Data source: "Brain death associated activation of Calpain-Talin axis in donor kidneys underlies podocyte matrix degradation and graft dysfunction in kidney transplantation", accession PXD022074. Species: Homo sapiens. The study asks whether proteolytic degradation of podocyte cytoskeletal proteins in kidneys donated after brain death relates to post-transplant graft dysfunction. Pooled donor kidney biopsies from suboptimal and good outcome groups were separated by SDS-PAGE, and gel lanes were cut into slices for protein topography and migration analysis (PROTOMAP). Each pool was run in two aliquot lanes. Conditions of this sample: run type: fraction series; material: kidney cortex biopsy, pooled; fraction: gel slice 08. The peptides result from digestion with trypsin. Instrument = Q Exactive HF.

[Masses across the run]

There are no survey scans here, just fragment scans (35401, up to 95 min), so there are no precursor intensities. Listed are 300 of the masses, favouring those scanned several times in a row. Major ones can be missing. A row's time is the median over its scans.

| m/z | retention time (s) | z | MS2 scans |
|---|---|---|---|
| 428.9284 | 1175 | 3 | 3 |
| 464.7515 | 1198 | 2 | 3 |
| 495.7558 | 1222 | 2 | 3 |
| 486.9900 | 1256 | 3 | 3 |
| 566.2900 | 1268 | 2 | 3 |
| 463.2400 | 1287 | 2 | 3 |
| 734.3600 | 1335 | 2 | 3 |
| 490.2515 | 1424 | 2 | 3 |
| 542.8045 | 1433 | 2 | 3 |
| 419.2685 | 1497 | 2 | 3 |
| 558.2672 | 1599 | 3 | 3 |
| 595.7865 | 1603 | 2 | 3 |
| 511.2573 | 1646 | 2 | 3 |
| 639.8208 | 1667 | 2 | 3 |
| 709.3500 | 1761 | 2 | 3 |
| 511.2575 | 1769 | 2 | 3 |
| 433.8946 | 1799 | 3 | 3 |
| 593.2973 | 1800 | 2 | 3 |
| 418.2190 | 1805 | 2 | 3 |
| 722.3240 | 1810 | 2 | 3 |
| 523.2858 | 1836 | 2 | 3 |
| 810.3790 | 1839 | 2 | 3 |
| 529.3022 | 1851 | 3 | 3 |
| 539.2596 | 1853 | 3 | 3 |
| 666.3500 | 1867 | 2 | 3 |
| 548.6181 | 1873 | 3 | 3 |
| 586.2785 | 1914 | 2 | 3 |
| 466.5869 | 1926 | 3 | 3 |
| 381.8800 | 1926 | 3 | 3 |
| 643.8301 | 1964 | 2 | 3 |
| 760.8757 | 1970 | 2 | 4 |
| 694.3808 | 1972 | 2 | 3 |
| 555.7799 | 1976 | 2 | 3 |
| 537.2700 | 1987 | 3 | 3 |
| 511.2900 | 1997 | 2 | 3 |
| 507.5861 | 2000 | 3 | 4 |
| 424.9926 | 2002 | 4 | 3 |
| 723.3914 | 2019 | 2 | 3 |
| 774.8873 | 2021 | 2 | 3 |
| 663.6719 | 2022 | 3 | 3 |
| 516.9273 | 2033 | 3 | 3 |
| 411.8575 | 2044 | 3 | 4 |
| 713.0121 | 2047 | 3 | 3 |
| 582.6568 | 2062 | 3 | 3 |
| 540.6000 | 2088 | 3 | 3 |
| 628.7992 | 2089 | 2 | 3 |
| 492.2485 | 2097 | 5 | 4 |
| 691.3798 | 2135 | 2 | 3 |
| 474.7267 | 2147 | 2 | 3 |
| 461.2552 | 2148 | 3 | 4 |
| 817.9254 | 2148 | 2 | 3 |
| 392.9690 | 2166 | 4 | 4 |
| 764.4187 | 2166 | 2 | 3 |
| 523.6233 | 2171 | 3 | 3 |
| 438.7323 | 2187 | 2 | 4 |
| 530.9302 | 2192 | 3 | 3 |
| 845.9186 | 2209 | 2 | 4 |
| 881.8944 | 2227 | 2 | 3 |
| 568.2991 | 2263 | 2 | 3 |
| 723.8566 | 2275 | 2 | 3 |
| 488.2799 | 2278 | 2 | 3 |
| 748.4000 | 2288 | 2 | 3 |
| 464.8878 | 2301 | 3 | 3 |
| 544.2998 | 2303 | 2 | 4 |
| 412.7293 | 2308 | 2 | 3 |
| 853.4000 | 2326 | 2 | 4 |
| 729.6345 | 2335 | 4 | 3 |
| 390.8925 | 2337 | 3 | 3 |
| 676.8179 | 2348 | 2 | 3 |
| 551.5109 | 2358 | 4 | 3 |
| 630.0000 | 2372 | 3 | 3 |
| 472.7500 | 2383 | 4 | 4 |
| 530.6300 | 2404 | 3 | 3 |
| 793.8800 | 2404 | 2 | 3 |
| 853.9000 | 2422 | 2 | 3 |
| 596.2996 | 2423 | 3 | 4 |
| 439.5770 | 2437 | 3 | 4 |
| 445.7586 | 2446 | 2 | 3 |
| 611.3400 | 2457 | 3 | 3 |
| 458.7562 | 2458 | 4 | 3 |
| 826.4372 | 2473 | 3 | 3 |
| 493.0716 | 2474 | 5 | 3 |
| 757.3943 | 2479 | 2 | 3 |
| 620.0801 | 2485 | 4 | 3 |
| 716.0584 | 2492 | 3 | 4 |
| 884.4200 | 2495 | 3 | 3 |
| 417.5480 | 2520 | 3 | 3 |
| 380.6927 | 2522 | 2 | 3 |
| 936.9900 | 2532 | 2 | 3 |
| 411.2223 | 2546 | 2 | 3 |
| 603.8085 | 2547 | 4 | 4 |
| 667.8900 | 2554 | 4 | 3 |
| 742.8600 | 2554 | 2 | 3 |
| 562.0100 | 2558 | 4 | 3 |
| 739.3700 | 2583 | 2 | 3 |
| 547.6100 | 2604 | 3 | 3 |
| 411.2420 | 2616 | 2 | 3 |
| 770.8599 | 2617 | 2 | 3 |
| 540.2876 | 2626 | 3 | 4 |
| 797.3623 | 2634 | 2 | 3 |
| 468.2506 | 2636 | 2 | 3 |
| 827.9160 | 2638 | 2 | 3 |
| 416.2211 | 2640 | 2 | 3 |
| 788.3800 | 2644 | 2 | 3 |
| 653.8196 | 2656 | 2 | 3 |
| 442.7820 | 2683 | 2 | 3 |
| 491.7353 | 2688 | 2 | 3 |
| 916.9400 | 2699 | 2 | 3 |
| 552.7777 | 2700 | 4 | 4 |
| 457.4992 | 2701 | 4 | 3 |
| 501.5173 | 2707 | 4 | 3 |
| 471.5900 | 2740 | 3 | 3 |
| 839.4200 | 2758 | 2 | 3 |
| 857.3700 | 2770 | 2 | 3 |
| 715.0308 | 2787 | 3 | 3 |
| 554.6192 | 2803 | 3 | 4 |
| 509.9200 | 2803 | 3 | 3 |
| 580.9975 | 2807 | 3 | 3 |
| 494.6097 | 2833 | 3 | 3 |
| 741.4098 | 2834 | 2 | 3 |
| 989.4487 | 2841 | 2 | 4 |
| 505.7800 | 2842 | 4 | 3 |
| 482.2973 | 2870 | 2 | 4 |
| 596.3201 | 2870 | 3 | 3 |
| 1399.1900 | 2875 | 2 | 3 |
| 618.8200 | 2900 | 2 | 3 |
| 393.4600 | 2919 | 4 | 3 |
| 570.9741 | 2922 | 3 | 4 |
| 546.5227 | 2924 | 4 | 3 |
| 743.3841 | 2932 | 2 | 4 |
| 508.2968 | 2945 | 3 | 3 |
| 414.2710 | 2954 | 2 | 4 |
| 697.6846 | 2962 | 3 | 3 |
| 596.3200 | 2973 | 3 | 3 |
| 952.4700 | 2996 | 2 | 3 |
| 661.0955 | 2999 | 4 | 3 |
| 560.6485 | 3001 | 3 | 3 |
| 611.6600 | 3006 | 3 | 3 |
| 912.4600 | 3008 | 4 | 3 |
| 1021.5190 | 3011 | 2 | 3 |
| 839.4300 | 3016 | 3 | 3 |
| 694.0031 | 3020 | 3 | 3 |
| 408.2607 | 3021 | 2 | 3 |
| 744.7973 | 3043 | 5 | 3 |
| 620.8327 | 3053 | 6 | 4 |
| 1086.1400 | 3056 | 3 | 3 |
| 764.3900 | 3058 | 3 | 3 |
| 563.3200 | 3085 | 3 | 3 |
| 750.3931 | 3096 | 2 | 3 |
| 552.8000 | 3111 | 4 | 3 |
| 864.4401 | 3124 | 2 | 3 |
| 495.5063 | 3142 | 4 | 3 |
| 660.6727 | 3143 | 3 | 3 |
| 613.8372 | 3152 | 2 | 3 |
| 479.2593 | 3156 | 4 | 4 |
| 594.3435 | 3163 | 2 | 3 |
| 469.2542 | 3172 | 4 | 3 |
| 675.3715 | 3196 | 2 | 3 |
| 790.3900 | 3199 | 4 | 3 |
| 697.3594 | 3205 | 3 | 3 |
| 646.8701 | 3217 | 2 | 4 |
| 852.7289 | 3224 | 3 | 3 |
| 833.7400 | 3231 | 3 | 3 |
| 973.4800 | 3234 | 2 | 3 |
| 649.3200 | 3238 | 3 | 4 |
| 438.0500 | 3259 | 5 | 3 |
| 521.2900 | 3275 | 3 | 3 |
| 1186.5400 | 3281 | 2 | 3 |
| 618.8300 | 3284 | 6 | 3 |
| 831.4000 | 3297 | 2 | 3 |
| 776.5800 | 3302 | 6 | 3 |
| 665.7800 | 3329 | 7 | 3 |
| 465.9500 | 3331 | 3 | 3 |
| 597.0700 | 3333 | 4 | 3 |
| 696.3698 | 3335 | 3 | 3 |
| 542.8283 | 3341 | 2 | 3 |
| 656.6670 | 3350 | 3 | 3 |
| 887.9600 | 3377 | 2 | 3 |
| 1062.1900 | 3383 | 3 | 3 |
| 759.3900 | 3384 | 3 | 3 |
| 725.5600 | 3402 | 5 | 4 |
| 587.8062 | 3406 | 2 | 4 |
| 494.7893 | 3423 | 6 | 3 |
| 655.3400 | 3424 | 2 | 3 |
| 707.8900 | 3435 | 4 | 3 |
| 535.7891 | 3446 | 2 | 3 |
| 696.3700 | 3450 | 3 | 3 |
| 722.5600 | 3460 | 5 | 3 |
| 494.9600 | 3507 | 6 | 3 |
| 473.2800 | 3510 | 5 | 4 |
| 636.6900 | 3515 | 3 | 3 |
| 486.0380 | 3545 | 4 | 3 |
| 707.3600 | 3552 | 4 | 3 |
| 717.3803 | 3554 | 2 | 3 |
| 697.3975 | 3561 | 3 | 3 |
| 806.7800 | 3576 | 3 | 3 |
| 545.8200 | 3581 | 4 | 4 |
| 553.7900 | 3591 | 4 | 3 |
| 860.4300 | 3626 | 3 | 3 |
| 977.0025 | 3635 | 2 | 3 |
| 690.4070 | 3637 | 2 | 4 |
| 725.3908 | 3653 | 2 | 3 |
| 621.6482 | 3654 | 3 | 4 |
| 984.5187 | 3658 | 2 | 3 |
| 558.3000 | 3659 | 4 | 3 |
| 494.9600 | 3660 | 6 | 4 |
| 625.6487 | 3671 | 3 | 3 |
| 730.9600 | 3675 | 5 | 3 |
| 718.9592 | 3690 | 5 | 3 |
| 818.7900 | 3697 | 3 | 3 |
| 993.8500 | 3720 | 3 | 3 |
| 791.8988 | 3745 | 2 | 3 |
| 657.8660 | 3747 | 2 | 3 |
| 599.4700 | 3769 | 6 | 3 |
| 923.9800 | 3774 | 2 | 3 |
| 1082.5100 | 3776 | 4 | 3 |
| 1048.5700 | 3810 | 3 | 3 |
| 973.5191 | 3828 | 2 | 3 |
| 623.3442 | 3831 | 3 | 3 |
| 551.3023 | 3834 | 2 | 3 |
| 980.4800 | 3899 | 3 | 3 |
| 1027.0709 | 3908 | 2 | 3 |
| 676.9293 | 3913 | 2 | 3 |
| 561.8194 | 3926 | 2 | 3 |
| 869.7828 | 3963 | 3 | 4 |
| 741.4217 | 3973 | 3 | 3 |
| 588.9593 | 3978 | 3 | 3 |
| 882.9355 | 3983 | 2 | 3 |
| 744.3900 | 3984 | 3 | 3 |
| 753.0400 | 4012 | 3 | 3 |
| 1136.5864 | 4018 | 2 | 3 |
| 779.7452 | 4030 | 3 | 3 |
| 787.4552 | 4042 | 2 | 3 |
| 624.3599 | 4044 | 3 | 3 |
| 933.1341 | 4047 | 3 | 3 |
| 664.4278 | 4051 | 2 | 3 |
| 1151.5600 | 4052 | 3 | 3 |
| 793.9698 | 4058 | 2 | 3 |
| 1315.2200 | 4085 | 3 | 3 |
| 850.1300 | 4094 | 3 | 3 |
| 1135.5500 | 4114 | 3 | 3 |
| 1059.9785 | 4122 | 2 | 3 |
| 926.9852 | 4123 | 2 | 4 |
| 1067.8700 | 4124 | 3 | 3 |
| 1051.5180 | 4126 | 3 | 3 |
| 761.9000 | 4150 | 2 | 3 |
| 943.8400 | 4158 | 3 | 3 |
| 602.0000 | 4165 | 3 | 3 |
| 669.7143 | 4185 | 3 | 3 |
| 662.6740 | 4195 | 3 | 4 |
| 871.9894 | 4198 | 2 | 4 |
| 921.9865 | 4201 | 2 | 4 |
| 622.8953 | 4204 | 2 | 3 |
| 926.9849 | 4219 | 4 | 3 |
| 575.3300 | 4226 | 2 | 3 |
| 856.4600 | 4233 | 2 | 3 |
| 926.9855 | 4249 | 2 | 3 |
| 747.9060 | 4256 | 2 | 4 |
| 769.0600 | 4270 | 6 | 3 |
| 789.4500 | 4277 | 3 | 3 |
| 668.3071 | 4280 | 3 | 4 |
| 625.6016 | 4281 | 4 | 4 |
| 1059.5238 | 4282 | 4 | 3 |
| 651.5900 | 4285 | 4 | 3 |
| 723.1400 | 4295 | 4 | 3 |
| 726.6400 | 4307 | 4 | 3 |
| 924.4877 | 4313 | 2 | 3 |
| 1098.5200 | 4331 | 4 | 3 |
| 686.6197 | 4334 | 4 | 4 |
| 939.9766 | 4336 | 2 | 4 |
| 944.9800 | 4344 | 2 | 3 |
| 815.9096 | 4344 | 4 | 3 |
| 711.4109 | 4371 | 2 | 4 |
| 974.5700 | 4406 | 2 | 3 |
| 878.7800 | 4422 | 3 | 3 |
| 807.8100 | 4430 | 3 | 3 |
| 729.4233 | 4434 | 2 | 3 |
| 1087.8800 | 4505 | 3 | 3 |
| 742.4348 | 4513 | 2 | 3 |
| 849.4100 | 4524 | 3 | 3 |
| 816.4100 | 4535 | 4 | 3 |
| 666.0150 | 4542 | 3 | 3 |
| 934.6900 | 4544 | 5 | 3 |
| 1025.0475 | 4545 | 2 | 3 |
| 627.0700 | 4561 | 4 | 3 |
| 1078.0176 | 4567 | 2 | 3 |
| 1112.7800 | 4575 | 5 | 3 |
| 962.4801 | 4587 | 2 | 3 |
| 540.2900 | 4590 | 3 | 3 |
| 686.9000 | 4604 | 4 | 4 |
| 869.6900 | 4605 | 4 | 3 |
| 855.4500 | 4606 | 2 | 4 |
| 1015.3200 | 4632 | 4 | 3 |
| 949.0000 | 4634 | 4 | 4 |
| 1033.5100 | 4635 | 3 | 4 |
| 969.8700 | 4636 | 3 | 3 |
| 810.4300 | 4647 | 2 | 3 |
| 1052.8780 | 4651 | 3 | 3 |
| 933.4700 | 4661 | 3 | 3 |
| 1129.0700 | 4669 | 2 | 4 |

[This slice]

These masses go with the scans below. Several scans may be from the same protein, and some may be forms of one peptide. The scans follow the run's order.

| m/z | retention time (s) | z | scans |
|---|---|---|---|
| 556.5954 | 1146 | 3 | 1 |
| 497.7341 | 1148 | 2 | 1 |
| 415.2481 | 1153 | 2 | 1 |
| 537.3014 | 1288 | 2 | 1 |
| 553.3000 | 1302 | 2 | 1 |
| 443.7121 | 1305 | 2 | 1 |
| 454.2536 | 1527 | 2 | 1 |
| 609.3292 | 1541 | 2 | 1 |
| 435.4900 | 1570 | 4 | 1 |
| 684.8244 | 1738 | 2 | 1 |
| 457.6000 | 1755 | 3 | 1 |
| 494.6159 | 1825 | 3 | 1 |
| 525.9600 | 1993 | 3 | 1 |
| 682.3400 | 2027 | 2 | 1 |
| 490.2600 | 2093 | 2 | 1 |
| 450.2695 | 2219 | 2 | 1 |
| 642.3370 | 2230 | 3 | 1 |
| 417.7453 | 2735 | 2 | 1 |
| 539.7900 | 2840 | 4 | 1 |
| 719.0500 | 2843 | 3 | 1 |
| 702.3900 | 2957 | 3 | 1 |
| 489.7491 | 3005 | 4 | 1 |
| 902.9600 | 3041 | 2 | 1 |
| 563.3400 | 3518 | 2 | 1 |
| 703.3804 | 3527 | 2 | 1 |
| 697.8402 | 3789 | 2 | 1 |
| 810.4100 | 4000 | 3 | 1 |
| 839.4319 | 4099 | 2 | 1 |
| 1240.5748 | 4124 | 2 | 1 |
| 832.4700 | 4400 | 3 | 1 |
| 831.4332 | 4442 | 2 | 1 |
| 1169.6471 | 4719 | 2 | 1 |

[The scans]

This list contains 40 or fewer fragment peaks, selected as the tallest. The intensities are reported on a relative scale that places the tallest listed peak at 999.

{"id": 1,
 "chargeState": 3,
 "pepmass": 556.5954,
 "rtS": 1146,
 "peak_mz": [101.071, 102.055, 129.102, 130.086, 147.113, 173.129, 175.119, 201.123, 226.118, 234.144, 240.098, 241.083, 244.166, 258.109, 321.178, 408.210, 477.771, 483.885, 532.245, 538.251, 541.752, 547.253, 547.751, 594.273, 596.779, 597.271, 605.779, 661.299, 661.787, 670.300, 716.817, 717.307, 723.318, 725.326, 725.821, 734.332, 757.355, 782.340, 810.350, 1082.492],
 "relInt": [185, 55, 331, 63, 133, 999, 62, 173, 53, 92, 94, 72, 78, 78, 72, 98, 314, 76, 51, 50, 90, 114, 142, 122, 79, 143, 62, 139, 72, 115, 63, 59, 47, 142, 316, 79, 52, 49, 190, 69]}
Ions assigned: 147.113: y1+, 234.144: y2+, 321.178: y3+, 408.210: y4+, 594.273: y6+, 723.318: y7+, 810.350: y8+, 1082.492: y11+, 541.752: y11++, 605.779: y12++, 670.300: y13++, 734.332: y14++, 201.123: b2+, 129.102: y1-H2O+, 130.086: y1-NH3+, 596.779: y12-H2O++, 597.271: y12-NH3++, 661.299: y13-H2O++, 661.787: y13-NH3++, 725.326: y14-H2O++, 725.821: y14-NH3++, 173.129: a2+, 240.098: int QE-H2O, 258.109: int QE, 101.071: immonium Q, 102.055: immonium E
Putative peptide: SLQEQGSKSEGESSSK
Posterior probability: 0.99
From: Protein Hook homolog 1 (HOOK1, Q9UJC3)

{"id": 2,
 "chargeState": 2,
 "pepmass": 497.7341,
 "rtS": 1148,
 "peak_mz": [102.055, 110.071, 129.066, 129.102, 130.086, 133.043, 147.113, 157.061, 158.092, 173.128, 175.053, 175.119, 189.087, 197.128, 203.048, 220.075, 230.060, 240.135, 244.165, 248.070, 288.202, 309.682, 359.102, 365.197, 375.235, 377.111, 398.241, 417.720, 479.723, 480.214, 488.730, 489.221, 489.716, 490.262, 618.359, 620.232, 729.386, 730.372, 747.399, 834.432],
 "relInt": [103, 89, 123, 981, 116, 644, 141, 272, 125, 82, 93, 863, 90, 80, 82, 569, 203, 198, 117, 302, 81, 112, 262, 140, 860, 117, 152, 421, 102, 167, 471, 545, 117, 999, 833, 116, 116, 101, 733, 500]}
Ions assigned: 175.119: y1+, 288.202: y2+, 375.235: y3+, 490.262: y4+, 618.359: y5+, 309.682: y5++, 747.399: y6+, 834.432: y7+, 417.720: y7++, 248.070: b2+, 377.111: b3+, 620.232: b5+, 158.092: y1-NH3+, 729.386: y6-H2O+, 730.372: y6-NH3+, 365.197: y6-H2O++, 230.060: b2-H2O+, 359.102: b3-H2O+, 133.043: a1+, 220.075: a2+, 488.730: parent-H2O++, 489.221: parent-NH3++, 102.055: immonium E
Putative peptide: C[Carbamidomethyl]SEKDSIR
Posterior probability: 0.99
From: Protein unc-45 homolog A (UNC45A, Q9H3U1)

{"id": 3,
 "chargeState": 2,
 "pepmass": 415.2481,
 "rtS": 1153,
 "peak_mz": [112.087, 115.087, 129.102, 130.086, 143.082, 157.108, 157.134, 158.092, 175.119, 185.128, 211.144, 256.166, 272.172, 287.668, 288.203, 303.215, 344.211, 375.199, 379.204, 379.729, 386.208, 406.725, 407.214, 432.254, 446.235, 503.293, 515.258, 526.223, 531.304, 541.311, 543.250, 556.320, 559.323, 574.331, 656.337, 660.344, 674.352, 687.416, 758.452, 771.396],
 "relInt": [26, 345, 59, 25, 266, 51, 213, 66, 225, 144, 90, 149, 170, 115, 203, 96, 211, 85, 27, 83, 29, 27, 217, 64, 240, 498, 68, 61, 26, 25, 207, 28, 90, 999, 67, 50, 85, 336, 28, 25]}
Ions assigned: 303.215: y2+, 432.254: y3+, 503.293: y4+, 574.331: y5+, 287.668: y5++, 687.416: y6+, 344.211: y6++, 758.452: y7+, 379.729: y7++, 143.082: b2+, 256.166: b3+, 129.102: y1-H2O+, 130.086: y1-NH3+, 556.320: y5-H2O+, 115.087: a2+, 157.134: int AL-CO, 185.128: int AL, 112.087: immonium R-NH3
Putative peptide: AALAAERK
Posterior probability: 0.99
From: Dynamin-2 (DNM2, P50570) (or a close relative)

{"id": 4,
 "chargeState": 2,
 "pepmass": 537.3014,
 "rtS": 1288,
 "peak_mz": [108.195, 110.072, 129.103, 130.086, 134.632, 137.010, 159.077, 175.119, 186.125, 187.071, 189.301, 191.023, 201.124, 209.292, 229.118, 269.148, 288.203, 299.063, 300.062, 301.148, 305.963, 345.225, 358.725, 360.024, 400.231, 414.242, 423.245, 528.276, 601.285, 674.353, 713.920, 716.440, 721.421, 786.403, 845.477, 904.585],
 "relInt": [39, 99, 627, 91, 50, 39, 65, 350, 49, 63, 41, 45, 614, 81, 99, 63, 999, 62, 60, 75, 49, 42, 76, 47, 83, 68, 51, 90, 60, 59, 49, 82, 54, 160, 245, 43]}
Ions assigned: 175.119: y1+, 288.203: y2+, 716.440: y6+, 358.725: y6++, 845.477: y7+, 423.245: y7++, 229.118: b2+, 786.403: b7+, 414.242: y7-H2O++, 201.124: a2+, 159.077: int EG-CO, 186.125: int GK, 187.071: int EG
Putative peptide: DIEGKKDIR
Posterior probability: 0.90
From: Dynamin-2 (DNM2, P50570)

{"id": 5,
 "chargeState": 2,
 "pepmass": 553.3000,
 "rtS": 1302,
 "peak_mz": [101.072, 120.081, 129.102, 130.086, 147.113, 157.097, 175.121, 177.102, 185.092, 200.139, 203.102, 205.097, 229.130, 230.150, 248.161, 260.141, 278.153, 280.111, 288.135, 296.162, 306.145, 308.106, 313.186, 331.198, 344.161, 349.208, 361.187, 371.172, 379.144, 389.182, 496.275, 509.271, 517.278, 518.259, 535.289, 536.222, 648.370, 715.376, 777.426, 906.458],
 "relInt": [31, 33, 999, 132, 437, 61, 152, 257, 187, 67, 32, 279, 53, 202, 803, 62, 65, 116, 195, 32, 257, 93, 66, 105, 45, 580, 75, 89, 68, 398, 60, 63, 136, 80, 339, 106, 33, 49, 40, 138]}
Ions assigned: 147.113: y1+, 278.153: y2+, 535.289: y4+, 648.370: y5+, 777.426: y6+, 906.458: y7+, 200.139: b2+, 129.102: y1-H2O+, 130.086: y1-NH3+, 260.141: y2-H2O+, 517.278: y4-H2O+, 518.259: y4-NH3+, 509.271: y8-NH3++, 371.172: int EKM-H2O, 389.182: int EKM
Putative peptide: AKEELEKMK
Posterior probability: 0.99
From: MICOS complex subunit MIC60 (IMMT, Q16891)

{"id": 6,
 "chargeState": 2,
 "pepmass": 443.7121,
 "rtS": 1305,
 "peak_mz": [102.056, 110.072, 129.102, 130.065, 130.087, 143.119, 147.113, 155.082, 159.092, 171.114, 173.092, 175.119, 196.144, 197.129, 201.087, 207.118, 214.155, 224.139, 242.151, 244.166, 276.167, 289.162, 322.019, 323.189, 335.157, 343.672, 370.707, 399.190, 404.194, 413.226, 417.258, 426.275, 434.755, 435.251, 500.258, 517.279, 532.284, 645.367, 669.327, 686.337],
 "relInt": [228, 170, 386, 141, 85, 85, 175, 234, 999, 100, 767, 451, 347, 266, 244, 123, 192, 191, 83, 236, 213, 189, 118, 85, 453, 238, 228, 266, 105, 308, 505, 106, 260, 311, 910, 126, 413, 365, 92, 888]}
Ions assigned: 175.119: y1+, 276.167: y2+, 413.226: y3+, 500.258: y4+, 686.337: y5+, 343.672: y5++, 201.087: b2+, 335.157: y5-NH3++, 399.190: y6-H2O++, 173.092: a2+, 102.056: immonium E, 110.072: immonium H, 159.092: immonium W
Putative peptide: AEWSHTR
Posterior probability: 0.99
From: Conserved oligomeric Golgi complex subunit 5 (COG5, Q9UP83)

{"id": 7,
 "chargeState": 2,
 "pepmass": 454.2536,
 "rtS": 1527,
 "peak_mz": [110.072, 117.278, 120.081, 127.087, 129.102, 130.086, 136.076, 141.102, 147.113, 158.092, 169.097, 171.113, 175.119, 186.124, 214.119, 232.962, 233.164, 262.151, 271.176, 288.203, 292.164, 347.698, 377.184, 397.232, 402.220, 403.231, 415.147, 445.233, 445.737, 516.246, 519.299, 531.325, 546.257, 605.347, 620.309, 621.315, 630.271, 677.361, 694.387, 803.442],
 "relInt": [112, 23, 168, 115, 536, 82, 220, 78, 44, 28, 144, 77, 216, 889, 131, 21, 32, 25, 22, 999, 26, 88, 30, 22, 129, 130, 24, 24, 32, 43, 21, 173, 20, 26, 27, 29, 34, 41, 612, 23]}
Ions assigned: 175.119: y1+, 288.203: y2+, 403.231: y3+, 531.325: y4+, 694.387: y5+, 347.698: y5++, 397.232: y6++, 214.119: b2+, 377.184: b3+, 620.309: b5+, 158.092: y1-NH3+, 271.176: y2-NH3+, 677.361: y5-NH3+, 186.124: a2+, 445.737: parent-NH3++, 292.164: int YK, 136.076: immonium Y
Putative peptide: NVYKDLR
Posterior probability: 0.99
From: Dynamin-2 (DNM2, P50570)

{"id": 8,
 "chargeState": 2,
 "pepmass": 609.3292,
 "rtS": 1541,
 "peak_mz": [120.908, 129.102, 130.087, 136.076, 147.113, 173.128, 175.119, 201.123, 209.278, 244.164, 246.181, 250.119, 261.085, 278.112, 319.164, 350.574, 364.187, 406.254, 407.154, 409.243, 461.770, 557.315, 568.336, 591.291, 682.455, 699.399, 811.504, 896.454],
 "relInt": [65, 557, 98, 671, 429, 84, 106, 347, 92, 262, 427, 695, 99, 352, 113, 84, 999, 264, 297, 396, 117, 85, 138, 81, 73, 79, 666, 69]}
Ions assigned: 147.113: y1+, 244.164: y2+, 811.504: y7+, 406.254: y7++, 278.112: b2+, 407.154: b3+, 129.102: y1-H2O+, 130.087: y1-NH3+, 461.770: y8-H2O++, 261.085: b2-NH3+, 364.187: b6-H2O++, 250.119: a2+, 136.076: immonium Y
Putative peptide: NYEPLKTQPK
Posterior probability: 0.90
From: Epidermal growth factor receptor kinase substrate 8 (EPS8, Q12929)

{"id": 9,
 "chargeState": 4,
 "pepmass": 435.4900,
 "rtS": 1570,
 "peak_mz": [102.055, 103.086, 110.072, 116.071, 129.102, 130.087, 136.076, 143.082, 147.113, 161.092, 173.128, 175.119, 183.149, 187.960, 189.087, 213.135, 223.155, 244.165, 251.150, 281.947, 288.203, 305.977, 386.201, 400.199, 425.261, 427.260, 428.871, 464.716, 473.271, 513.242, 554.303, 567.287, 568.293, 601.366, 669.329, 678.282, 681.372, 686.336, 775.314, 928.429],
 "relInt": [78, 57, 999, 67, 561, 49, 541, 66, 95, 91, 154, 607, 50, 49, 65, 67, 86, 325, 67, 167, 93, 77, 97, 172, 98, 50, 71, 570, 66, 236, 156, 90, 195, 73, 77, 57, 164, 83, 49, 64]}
Against scan 8, this peptide measures about 521.29 Da heavier. The peaks in common include that scan's y1+ and y2+. Moved by the same mass: that scan's b3+ to 928.429 (b7+ here).
Ions assigned: 147.113: y1+, 244.165: y2+, 473.271: y4+, 601.366: y5+, 251.150: b2+, 400.199: b6++, 928.429: b7+, 464.716: b7++, 513.242: b8++, 129.102: y1-H2O+, 130.087: y1-NH3+, 223.155: a2+, 102.055: immonium E, 110.072: immonium H, 136.076: immonium Y
Putative peptide: HIDRNYEPLKTQPK
Posterior probability: 0.90
From: Epidermal growth factor receptor kinase substrate 8 (EPS8, Q12929)

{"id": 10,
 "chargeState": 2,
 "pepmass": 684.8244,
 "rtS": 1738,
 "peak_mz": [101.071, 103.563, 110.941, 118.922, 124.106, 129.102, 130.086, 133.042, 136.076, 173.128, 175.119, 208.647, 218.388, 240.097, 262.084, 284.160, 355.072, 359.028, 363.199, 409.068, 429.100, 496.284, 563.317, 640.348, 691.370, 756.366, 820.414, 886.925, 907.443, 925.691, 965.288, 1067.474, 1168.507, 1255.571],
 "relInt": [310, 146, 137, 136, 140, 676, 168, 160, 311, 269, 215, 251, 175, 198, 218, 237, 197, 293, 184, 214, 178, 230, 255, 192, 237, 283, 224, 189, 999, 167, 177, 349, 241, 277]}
Ions assigned: 175.119: y1+, 363.199: y3+, 563.317: y5+, 691.370: y6+, 820.414: y7+, 907.443: y8+, 1067.474: y9+, 1168.507: y10+, 1255.571: y11+, 284.160: b3-H2O+, 173.128: a2+, 262.084: int TC[Carbamidomethyl], 101.071: immonium Q, 133.042: immonium C(cam)
Putative peptide: ISTC[Carbamidomethyl]SEQSLSTR
Posterior probability: 0.99
From: Rap guanine nucleotide exchange factor 3 (RAPGEF3, O95398)

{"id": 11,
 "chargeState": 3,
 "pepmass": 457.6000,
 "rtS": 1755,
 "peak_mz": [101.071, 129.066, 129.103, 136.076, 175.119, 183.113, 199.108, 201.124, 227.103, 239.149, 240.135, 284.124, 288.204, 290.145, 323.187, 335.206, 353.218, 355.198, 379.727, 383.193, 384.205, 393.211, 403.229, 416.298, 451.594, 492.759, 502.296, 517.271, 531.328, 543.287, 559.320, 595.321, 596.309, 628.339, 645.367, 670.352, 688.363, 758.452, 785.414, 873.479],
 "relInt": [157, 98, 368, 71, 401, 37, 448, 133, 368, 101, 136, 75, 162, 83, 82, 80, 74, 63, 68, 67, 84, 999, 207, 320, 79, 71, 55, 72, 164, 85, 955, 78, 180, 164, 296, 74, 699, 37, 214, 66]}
Ions assigned: 416.298: y3+, 531.328: y4+, 645.367: y5+, 323.187: y5++, 758.452: y6+, 379.727: y6++, 873.479: y7+, 129.103: y1-H2O+, 628.339: y5-NH3+, 492.759: y8-NH3++, 239.149: b2-H2O+, 240.135: b2-NH3+, 353.218: b3-NH3+, 595.321: b5-H2O+, 596.309: b5-NH3+, 355.198: b6-NH3++, 101.071: a1+, 451.594: parent-H2O+++
Putative peptide: QKLQDLNDLRK
Posterior probability: 0.90
From: Protein Hook homolog 1 (HOOK1, Q9UJC3)
Probable second peptide in the scan: GAPEGVIDR (2+, m/z 457.24): 129.066: b2+, 175.119: y1+, 290.145: y2+, 403.229: y3+, 502.296: y4+, 559.320: y5+, 688.363: y6+, 785.414: y7+

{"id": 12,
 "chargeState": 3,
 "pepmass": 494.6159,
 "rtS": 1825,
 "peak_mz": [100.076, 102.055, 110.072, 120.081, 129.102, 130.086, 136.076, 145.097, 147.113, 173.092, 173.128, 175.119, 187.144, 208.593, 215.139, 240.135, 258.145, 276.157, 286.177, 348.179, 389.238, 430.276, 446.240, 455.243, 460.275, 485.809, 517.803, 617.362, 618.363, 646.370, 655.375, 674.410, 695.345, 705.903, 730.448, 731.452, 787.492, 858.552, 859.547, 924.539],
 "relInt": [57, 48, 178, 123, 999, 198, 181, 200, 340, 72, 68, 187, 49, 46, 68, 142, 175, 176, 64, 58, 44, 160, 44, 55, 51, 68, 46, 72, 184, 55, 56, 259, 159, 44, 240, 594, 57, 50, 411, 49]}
Ions assigned: 147.113: y1+, 276.157: y2+, 389.238: y3+, 460.275: y4+, 674.410: y6+, 787.492: y7+, 924.539: y8+, 655.375: y11++, 705.903: y12++, 173.092: b2+, 695.345: b6+, 348.179: b6++, 455.243: b8++, 129.102: y1-H2O+, 130.086: y1-NH3+, 258.145: y2-H2O+, 517.803: y9-H2O++, 646.370: y11-H2O++, 446.240: b8-H2O++, 145.097: a2+, 286.177: int TLA, 102.055: immonium E, 110.072: immonium H
Putative peptide: ATEKQHITLALEK
Posterior probability: 0.99
From: MICOS complex subunit MIC60 (IMMT, Q16891)

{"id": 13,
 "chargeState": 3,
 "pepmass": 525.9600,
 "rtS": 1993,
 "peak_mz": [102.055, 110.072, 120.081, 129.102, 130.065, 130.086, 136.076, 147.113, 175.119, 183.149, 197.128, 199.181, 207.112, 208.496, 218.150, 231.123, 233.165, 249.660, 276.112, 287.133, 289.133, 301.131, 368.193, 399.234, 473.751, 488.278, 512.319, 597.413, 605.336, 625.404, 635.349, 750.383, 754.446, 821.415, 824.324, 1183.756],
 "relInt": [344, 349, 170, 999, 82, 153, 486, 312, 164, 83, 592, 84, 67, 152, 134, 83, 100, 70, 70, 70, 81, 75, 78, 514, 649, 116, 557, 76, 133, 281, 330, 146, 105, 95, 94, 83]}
Ions assigned: 147.113: y1+, 218.150: y2+, 821.415: y7+, 399.234: b3+, 512.319: b4+, 625.404: b5+, 754.446: b6+, 129.102: y1-H2O+, 130.086: y1-NH3+, 102.055: immonium E
Putative peptide: RIEILESEC[Carbamidomethyl]KVAK as its M+1 isotope
Posterior probability: 0.99
From: Protein Hook homolog 1 (HOOK1, Q9UJC3)

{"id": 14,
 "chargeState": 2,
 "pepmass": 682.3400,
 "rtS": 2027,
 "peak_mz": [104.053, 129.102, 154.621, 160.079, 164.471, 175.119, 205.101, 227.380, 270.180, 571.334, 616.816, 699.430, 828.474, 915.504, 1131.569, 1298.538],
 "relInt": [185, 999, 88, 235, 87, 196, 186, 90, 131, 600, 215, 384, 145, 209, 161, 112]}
Ions assigned: 175.119: y1+, 571.334: y4+, 699.430: y5+, 828.474: y6+, 915.504: y7+, 1131.569: y9+, 616.816: y10++, 205.101: a2+, 104.053: immonium M
Putative peptide: MTDTSEKPLWR
Posterior probability: 0.99
From: Sodium/glucose cotransporter 1 (SLC5A1, P13866)

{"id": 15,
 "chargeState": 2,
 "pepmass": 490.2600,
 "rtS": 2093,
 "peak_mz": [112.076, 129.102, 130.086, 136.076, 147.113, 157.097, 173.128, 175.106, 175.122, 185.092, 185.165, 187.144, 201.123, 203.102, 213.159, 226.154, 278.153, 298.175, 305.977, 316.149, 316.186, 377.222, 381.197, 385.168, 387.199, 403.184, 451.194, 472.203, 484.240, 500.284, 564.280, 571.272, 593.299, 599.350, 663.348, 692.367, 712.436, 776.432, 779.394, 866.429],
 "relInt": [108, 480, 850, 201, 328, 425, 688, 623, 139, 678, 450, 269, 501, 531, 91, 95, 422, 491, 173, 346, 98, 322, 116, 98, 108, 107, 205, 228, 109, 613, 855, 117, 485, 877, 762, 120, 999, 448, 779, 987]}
Ions assigned: 147.113: y1+, 278.153: y2+, 377.222: y3+, 593.299: y5+, 692.367: y6+, 779.394: y7+, 866.429: y8+, 201.123: b2+, 129.102: y1-H2O+, 130.086: y1-NH3+, 381.197: y7-H2O++, 173.128: a2+, 316.149: int VSE, 403.184: int SVSE
Putative peptide: ISSVSEVMK
Posterior probability: 0.99
From: MICOS complex subunit MIC60 (IMMT, Q16891)

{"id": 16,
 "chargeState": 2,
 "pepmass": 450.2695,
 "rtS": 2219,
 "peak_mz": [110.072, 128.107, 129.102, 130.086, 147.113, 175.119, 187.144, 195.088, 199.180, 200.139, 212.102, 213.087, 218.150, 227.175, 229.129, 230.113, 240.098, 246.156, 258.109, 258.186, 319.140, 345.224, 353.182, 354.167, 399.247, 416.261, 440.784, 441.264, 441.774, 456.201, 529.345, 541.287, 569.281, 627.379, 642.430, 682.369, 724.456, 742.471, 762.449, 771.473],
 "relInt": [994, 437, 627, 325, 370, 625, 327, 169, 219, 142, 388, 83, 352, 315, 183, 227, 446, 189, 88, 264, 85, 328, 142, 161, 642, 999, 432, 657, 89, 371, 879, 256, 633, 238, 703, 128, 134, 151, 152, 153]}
Ions assigned: 175.119: y1+, 246.156: y2+, 345.224: y3+, 416.261: y4+, 529.345: y5+, 642.430: y6+, 771.473: y7+, 258.109: b2+, 229.129: y2-NH3+, 240.098: b2-H2O+, 353.182: b3-H2O+, 354.167: b3-NH3+, 230.113: a2+, 441.264: parent-H2O++, 199.180: int IL-CO, 227.175: int IL
Putative peptide: QEILAVAR
Posterior probability: 0.99
From: Exocyst complex component 3-like protein 2 (EXOC3L2, Q2M3D2)

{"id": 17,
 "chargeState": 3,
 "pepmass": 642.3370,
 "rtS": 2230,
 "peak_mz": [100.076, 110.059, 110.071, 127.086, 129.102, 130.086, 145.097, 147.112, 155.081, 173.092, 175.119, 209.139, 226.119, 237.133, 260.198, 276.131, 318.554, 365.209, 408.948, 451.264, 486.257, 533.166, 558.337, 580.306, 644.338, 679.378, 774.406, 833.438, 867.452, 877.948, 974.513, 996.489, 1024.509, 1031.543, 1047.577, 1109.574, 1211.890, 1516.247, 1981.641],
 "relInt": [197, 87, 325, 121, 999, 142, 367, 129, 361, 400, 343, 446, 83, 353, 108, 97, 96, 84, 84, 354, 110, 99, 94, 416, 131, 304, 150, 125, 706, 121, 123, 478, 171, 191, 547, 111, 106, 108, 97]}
Ions assigned: 175.119: y1+, 451.264: y3+, 580.306: y4+, 679.378: y5+, 867.452: y7+, 996.489: y8+, 1109.574: y9+, 833.438: y14++, 173.092: b2+, 155.081: b2-H2O+, 145.097: a2+
Putative peptide: ATSDKANKLESTVEIYR
Posterior probability: 0.99
From: Protein Hook homolog 1 (HOOK1, Q9UJC3)

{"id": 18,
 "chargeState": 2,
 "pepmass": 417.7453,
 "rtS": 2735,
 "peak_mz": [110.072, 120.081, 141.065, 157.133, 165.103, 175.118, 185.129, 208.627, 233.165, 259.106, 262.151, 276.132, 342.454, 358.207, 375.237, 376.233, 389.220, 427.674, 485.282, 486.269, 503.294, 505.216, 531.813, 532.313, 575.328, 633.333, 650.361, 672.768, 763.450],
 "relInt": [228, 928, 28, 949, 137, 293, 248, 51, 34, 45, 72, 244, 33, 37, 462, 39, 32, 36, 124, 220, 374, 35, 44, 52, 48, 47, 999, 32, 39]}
Ions assigned: 175.118: y1+, 262.151: y2+, 375.237: y3+, 503.294: y4+, 650.361: y5+, 763.450: y6+, 185.129: b2+, 358.207: y3-NH3+, 485.282: y4-H2O+, 486.269: y4-NH3+, 633.333: y5-NH3+, 157.133: a2+, 276.132: int FQ, 389.220: int LFQ, 120.081: immonium F
Putative peptide: ALFQLSR
Posterior probability: 0.99
From: Protein unc-45 homolog A (UNC45A, Q9H3U1)

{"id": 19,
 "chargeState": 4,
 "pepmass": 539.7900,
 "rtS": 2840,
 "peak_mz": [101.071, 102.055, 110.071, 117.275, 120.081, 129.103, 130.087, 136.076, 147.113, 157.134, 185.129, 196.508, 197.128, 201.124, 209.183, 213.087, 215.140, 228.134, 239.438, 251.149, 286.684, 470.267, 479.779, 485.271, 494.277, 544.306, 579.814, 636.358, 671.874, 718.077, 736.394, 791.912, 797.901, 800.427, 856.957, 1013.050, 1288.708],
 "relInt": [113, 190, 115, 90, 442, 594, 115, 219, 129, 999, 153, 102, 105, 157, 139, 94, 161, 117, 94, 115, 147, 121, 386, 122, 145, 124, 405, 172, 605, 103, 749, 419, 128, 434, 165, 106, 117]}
Ions assigned: 286.684: y4++, 479.779: y7++, 579.814: y9++, 636.358: y10++, 671.874: y11++, 736.394: y12++, 800.427: y13++, 856.957: y14++, 185.129: b2+, 791.912: y13-NH3++, 157.134: a2+, 101.071: immonium Q, 102.055: immonium E
Putative peptide: ALEELQEALAEKEELRQR as its M+1 isotope
Posterior probability: 0.99
From: Protein Hook homolog 1 (HOOK1, Q9UJC3)

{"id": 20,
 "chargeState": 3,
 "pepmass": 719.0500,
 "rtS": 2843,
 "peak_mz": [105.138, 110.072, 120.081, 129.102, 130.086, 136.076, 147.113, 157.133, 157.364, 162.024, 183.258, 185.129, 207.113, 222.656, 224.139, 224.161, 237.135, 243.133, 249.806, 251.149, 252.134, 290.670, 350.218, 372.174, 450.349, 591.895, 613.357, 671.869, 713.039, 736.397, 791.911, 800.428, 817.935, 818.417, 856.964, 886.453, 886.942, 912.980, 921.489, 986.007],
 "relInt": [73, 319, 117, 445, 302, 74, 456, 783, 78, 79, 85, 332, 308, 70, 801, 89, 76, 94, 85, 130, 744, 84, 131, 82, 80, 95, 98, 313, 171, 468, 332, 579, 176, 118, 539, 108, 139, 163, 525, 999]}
Ions assigned: 671.869: y11++, 736.397: y12++, 800.428: y13++, 856.964: y14++, 921.489: y15++, 986.007: y16++, 185.129: b2+, 791.911: y13-NH3++, 912.980: y15-NH3++, 157.133: a2+, 713.039: parent-H2O+++, 243.133: int LE, 372.174: int LEE
Putative peptide: ALEELQEALAEKEELRQR
Posterior probability: 0.90
From: Protein Hook homolog 1 (HOOK1, Q9UJC3)

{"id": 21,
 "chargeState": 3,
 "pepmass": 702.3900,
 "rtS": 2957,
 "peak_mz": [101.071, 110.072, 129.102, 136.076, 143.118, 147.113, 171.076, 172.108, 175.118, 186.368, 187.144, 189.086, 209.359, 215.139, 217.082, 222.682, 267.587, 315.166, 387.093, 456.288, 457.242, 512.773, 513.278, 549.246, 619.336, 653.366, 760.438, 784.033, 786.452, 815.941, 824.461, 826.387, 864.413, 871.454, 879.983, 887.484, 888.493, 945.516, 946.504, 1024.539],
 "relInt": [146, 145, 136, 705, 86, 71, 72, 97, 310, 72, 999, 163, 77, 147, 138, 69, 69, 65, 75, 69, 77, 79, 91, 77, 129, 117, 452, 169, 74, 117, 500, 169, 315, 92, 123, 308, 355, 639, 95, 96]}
Ions assigned: 175.118: y1+, 456.288: y4+, 653.366: y11++, 760.438: y13++, 824.461: y14++, 888.493: y15++, 945.516: y16++, 215.139: b2+, 457.242: b4+, 879.983: y15-NH3++, 815.941: b14-H2O++, 187.144: a2+, 189.086: int ES-CO, 217.082: int ES, 101.071: immonium Q, 110.072: immonium H
Putative peptide: TLNQQLTNHIRESLPALR as its M+1 isotope
Posterior probability: 0.90
From: Dynamin-2 (DNM2, P50570)

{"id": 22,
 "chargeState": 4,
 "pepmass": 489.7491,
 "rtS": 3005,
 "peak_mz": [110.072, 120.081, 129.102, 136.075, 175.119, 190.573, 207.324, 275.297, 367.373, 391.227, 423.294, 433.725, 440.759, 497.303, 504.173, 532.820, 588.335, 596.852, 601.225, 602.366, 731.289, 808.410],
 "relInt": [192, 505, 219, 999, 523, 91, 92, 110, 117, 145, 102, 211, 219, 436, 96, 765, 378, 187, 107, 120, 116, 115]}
Ions assigned: 175.119: y1+, 391.227: y6++, 440.759: y7++, 497.303: y8++, 532.820: y9++, 596.852: y10++, 504.173: b4+, 601.225: b5+, 588.335: y10-NH3++, 110.072: immonium H, 136.075: immonium Y
Putative peptide: MQDEPYQALVAELHRR
Posterior probability: 0.99
From: Exocyst complex component 3-like protein 2 (EXOC3L2, Q2M3D2)

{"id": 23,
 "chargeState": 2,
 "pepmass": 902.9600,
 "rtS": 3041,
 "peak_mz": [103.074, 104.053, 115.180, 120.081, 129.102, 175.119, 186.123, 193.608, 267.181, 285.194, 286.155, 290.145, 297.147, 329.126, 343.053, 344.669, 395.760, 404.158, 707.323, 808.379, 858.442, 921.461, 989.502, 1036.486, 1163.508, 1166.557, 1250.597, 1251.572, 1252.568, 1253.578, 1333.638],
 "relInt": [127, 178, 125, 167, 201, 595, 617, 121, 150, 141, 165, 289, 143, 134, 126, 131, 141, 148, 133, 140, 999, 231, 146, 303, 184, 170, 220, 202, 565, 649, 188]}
Ions assigned: 175.119: y1+, 290.145: y2+, 989.502: y8+, 1333.638: y11+, 186.123: b2+, 285.194: b3+, 267.181: b3-H2O+, 104.053: immonium M
Putative peptide: GKVWTQDMILQVDDR as its M+1 isotope
Posterior probability: 0.90
From: Epidermal growth factor receptor kinase substrate 8 (EPS8, Q12929)

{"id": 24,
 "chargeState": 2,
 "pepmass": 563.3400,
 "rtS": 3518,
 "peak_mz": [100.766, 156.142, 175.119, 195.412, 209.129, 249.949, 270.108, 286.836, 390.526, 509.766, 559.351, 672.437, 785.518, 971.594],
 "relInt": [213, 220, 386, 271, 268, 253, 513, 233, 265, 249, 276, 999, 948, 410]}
Ions assigned: 175.119: y1+, 559.351: y5+, 672.437: y6+, 785.518: y7+, 971.594: y9+, 270.108: b3+
Putative peptide: GPDALLTVALR
Posterior probability: 0.90
From: Rap guanine nucleotide exchange factor 3 (RAPGEF3, O95398)

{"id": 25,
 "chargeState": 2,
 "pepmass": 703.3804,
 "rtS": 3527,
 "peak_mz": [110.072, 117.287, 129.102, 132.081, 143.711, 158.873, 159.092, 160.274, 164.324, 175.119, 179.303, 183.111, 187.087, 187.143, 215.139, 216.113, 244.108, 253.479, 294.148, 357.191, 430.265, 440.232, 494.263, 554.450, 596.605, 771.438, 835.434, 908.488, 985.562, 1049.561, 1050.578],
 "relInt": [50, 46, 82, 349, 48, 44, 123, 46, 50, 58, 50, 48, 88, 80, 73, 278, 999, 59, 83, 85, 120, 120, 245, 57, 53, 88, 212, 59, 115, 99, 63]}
Ions assigned: 294.148: y2+, 494.263: y4+, 835.434: y7+, 1049.561: y9+, 244.108: b2+, 357.191: b3+, 129.102: y1-H2O+, 430.265: y4-CH4SO+, 771.438: y7-CH4SO+, 985.562: y9-CH4SO+, 440.232: b4-H2O+, 216.113: a2+, 187.143: int LT-CO, 215.139: int LT, 159.092: immonium W
Putative peptide: GWLTINNISLM[Oxidation]K
Posterior probability: 0.90
From: Dynamin-2 (DNM2, P50570)

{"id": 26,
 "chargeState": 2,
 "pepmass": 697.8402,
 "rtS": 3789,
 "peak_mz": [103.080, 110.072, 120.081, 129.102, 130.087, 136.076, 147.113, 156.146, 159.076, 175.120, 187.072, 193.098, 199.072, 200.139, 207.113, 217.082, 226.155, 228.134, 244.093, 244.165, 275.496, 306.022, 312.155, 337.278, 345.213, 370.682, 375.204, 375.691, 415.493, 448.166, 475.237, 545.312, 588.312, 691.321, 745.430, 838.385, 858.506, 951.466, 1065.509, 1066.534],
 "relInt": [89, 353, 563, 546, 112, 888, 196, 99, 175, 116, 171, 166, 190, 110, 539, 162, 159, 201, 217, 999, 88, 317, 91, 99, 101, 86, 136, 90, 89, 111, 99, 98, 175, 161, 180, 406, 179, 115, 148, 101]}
Ions assigned: 147.113: y1+, 244.165: y2+, 345.213: y3+, 691.321: y5+, 838.385: y6+, 951.466: y7+, 1065.509: y8+, 217.082: b2+, 129.102: y1-H2O+, 130.087: y1-NH3+, 226.155: y2-H2O+, 199.072: b2-H2O+, 312.155: b3-H2O+, 448.166: int C[Carbamidomethyl]WT, 120.081: immonium F
Putative peptide: ESINLFC[Carbamidomethyl]WTPK
Posterior probability: 0.99
From: TBC domain-containing protein kinase-like protein (TBCK, Q8TEA7)
Probable second peptide in the scan: DAGYEISLGLMPK (2+, m/z 697.36): 187.072: b2+, 244.093: b3+, 375.204: y3+, 545.312: y5+, 745.430: y7+, 858.506: y8+

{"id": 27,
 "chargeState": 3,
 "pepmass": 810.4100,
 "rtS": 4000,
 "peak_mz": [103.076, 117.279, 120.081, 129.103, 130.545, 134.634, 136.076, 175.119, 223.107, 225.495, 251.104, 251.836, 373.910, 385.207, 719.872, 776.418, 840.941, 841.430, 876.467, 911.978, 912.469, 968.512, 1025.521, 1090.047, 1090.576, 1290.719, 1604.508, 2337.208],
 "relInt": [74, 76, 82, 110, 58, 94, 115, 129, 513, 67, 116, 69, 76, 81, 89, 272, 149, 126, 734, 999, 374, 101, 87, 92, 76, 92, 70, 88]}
Ions assigned: 175.119: y1+, 719.872: y11++, 776.418: y12++, 840.941: y13++, 876.467: y14++, 911.978: y15++, 968.512: y16++, 1090.047: y18++, 251.104: b2+, 223.107: a2+, 385.207: int LAAE, 120.081: immonium F, 136.076: immonium Y
Putative peptide: SYENLAAEIMPVEYREVFIR
Posterior probability: 0.90
From: Protein Hook homolog 1 (HOOK1, Q9UJC3)

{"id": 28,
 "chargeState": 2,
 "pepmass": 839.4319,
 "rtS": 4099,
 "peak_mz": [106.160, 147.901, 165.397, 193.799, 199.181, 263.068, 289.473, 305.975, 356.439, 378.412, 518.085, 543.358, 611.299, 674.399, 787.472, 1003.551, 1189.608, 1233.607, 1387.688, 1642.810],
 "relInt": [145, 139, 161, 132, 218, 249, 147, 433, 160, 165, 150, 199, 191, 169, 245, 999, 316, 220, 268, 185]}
Ions assigned: 543.358: y5+, 674.399: y6+, 787.472: y7+, 1003.551: y9+, 1189.608: y11+, 611.299: b6-CH4SO+, 199.181: a2+, 263.068: int DM[Oxidation]
Putative peptide: LLDM[Oxidation]GETDLMLAALR
Posterior probability: 0.90
From: Protein unc-45 homolog A (UNC45A, Q9H3U1)

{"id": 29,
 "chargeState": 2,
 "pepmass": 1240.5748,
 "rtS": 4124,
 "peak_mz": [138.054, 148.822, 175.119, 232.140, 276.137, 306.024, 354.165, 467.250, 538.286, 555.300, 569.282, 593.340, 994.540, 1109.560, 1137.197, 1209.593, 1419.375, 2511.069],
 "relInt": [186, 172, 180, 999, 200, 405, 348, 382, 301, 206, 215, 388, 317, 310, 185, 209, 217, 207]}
Ions assigned: 175.119: y1+, 593.340: y5+, 994.540: y8+, 1109.560: y9+, 354.165: b3+, 467.250: b4+, 538.286: b5+
Putative peptide: [Gln->pyro-Glu]-QIELAC[Carbamidomethyl]DSQEDVDSWKASFLR
Posterior probability: 0.90
From: Dynamin-2 (DNM2, P50570)

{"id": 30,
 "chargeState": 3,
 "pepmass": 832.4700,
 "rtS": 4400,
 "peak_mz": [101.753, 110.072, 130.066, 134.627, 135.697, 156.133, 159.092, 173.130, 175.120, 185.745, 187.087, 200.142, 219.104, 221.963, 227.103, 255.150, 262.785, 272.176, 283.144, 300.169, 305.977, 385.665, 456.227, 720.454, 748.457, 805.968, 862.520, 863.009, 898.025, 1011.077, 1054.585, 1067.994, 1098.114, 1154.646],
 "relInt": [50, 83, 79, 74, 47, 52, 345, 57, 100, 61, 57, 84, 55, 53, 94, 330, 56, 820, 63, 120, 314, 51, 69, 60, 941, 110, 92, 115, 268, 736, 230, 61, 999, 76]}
Ions assigned: 175.120: y1+, 748.457: y15++, 805.968: y16++, 862.520: y17++, 898.025: y18++, 1011.077: y20++, 1054.585: y21++, 1098.114: y22++, 1154.646: y23++, 300.169: b2+, 456.227: b4-H2O+, 272.176: a2+, 227.103: int PE, 159.092: immonium W
Putative peptide: WLSSPEALDGIVGTLGAQALALRR as its M+1 isotope
Posterior probability: 0.90
From: Exocyst complex component 3-like protein 2 (EXOC3L2, Q2M3D2)

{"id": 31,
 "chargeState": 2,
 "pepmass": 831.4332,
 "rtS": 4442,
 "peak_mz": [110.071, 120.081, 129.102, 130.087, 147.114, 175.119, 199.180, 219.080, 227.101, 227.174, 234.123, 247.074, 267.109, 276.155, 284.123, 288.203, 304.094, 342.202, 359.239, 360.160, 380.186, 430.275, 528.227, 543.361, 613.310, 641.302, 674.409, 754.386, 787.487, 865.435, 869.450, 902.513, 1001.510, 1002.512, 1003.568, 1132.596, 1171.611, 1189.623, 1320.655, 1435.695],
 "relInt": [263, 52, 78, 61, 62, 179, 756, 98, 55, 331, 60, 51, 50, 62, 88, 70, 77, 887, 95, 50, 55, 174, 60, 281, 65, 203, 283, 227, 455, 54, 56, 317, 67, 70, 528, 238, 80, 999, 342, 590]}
Against scan 28, this peptide measures about 16.00 Da lighter. Recurring here: scan 28's y5+, y6+, y7+, y9+ and y11+.
Ions assigned: 175.119: y1+, 288.203: y2+, 359.239: y3+, 430.275: y4+, 543.361: y5+, 674.409: y6+, 787.487: y7+, 902.513: y8+, 1003.568: y9+, 1132.596: y10+, 1189.623: y11+, 1320.655: y12+, 1435.695: y13+, 227.174: b2+, 342.202: b3+, 1171.611: y11-H2O+, 641.302: b6-H2O+, 199.180: a2+, 219.080: int DM-CO, 247.074: int DM, 304.094: int DMG, 360.160: int LDM
Putative peptide: LLDMGETDLMLAALR
Posterior probability: 0.99
From: Protein unc-45 homolog A (UNC45A, Q9H3U1)

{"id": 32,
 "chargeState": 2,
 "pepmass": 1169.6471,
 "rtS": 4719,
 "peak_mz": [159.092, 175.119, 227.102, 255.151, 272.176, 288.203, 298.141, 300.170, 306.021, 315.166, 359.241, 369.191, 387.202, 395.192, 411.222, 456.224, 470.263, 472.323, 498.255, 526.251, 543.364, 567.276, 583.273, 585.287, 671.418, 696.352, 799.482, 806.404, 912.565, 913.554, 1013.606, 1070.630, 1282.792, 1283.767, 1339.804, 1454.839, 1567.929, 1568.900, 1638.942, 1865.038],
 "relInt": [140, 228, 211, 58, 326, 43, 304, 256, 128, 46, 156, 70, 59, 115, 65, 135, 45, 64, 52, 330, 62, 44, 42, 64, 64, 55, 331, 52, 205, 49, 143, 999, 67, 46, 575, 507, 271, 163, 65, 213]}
Ions assigned: 175.119: y1+, 288.203: y2+, 359.241: y3+, 472.323: y4+, 543.364: y5+, 671.418: y6+, 799.482: y8+, 912.565: y9+, 1013.606: y10+, 1070.630: y11+, 1282.792: y13+, 1339.804: y14+, 1454.839: y15+, 1567.929: y16+, 1638.942: y17+, 1865.038: y19+, 300.170: b2+, 387.202: b3+, 369.191: b3-H2O+, 456.224: b4-H2O+, 272.176: a2+, 227.102: int PE, 298.141: int PEA, 411.222: int PEAL, 526.251: int PEALD, 583.273: int PEALDG, 159.092: immonium W
Putative peptide: WLSSPEALDGIVGTLGAQALALR
Posterior probability: 0.99
From: Exocyst complex component 3-like protein 2 (EXOC3L2, Q2M3D2)

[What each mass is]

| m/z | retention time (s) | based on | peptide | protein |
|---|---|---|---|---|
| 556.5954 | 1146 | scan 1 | SLQEQGSKSEGESSSK | HOOK1 |
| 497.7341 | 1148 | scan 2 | C[Carbamidomethyl]SEKDSIR | UNC45A |
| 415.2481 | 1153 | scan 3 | AALAAERK | DNM2 (or a close relative) |
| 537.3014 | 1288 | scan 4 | DIEGKKDIR | DNM2 |
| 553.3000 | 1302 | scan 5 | AKEELEKMK | IMMT |
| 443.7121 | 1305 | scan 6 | AEWSHTR | COG5 |
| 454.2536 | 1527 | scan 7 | NVYKDLR | DNM2 |
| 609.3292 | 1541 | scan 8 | NYEPLKTQPK | EPS8 |
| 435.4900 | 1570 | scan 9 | HIDRNYEPLKTQPK | EPS8 |
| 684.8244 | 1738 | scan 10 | ISTC[Carbamidomethyl]SEQSLSTR | RAPGEF3 |
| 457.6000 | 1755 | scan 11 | QKLQDLNDLRK | HOOK1 |
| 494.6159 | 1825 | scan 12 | ATEKQHITLALEK | IMMT |
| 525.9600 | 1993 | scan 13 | RIEILESEC[Carbamidomethyl]KVAK as its M+1 isotope | HOOK1 |
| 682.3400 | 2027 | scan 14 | MTDTSEKPLWR | SLC5A1 |
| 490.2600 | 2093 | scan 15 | ISSVSEVMK | IMMT |
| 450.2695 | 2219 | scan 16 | QEILAVAR | EXOC3L2 |
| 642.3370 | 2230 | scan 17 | ATSDKANKLESTVEIYR | HOOK1 |
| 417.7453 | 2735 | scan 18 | ALFQLSR | UNC45A |
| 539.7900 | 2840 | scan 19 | ALEELQEALAEKEELRQR as its M+1 isotope | HOOK1 |
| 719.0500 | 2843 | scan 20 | ALEELQEALAEKEELRQR | HOOK1 |
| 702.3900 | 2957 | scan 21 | TLNQQLTNHIRESLPALR as its M+1 isotope | DNM2 |
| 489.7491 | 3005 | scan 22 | MQDEPYQALVAELHRR | EXOC3L2 |
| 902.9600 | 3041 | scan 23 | GKVWTQDMILQVDDR as its M+1 isotope | EPS8 |
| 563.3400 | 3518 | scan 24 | GPDALLTVALR | RAPGEF3 |
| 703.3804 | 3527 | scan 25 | GWLTINNISLM[Oxidation]K | DNM2 |
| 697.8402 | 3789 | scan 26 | ESINLFC[Carbamidomethyl]WTPK | TBCK |
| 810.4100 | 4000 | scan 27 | SYENLAAEIMPVEYREVFIR | HOOK1 |
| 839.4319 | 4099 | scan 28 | LLDM[Oxidation]GETDLMLAALR | UNC45A |
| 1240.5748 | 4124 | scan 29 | [Gln->pyro-Glu]-QIELAC[Carbamidomethyl]DSQEDVDSWKASFLR | DNM2 |
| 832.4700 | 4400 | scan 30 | WLSSPEALDGIVGTLGAQALALRR as its M+1 isotope | EXOC3L2 |
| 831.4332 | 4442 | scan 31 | LLDMGETDLMLAALR | UNC45A |
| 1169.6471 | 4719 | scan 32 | WLSSPEALDGIVGTLGAQALALR | EXOC3L2 |

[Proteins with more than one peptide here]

- Scans 1, 11, 13, 17, 19, 20 and 27: 6 peptides of Protein Hook homolog 1 (HOOK1, Q9UJC3). These scans cover residues 183-200, 311-338, 450-469, 530-545 and 644-656 of its 728 residues.
- Scans 2, 18, 28 and 31: 3 peptides of Protein unc-45 homolog A (UNC45A, Q9H3U1). These scans cover residues 203-217, 488-495 and 573-579 of its 944 residues.
- Scans 3, 4, 7, 21, 25 and 29: 6 peptides of Dynamin-2 (DNM2, P50570). These scans cover residues 241-257, 280-297, 524-535 and 595-622 of its 870 residues. 1 of the peptides could also come from a close relative.
- Scans 5, 12 and 15: 3 peptides of MICOS complex subunit MIC60 (IMMT, Q16891). These scans cover residues 111-119, 298-306 and 424-436 of its 758 residues.
- Scans 8, 9 and 23: 3 peptides of Epidermal growth factor receptor kinase substrate 8 (EPS8, Q12929). These scans cover residues 98-112 and 520-533 of its 822 residues.
- Scans 10 and 24: 2 peptides of Rap guanine nucleotide exchange factor 3 (RAPGEF3, O95398). These scans cover residues 212-222 and 882-893 of its 923 residues.
- Scans 16, 22, 30 and 32: 4 peptides of Exocyst complex component 3-like protein 2 (EXOC3L2, Q2M3D2). These scans cover residues 584-623 and 727-734 of its 802 residues.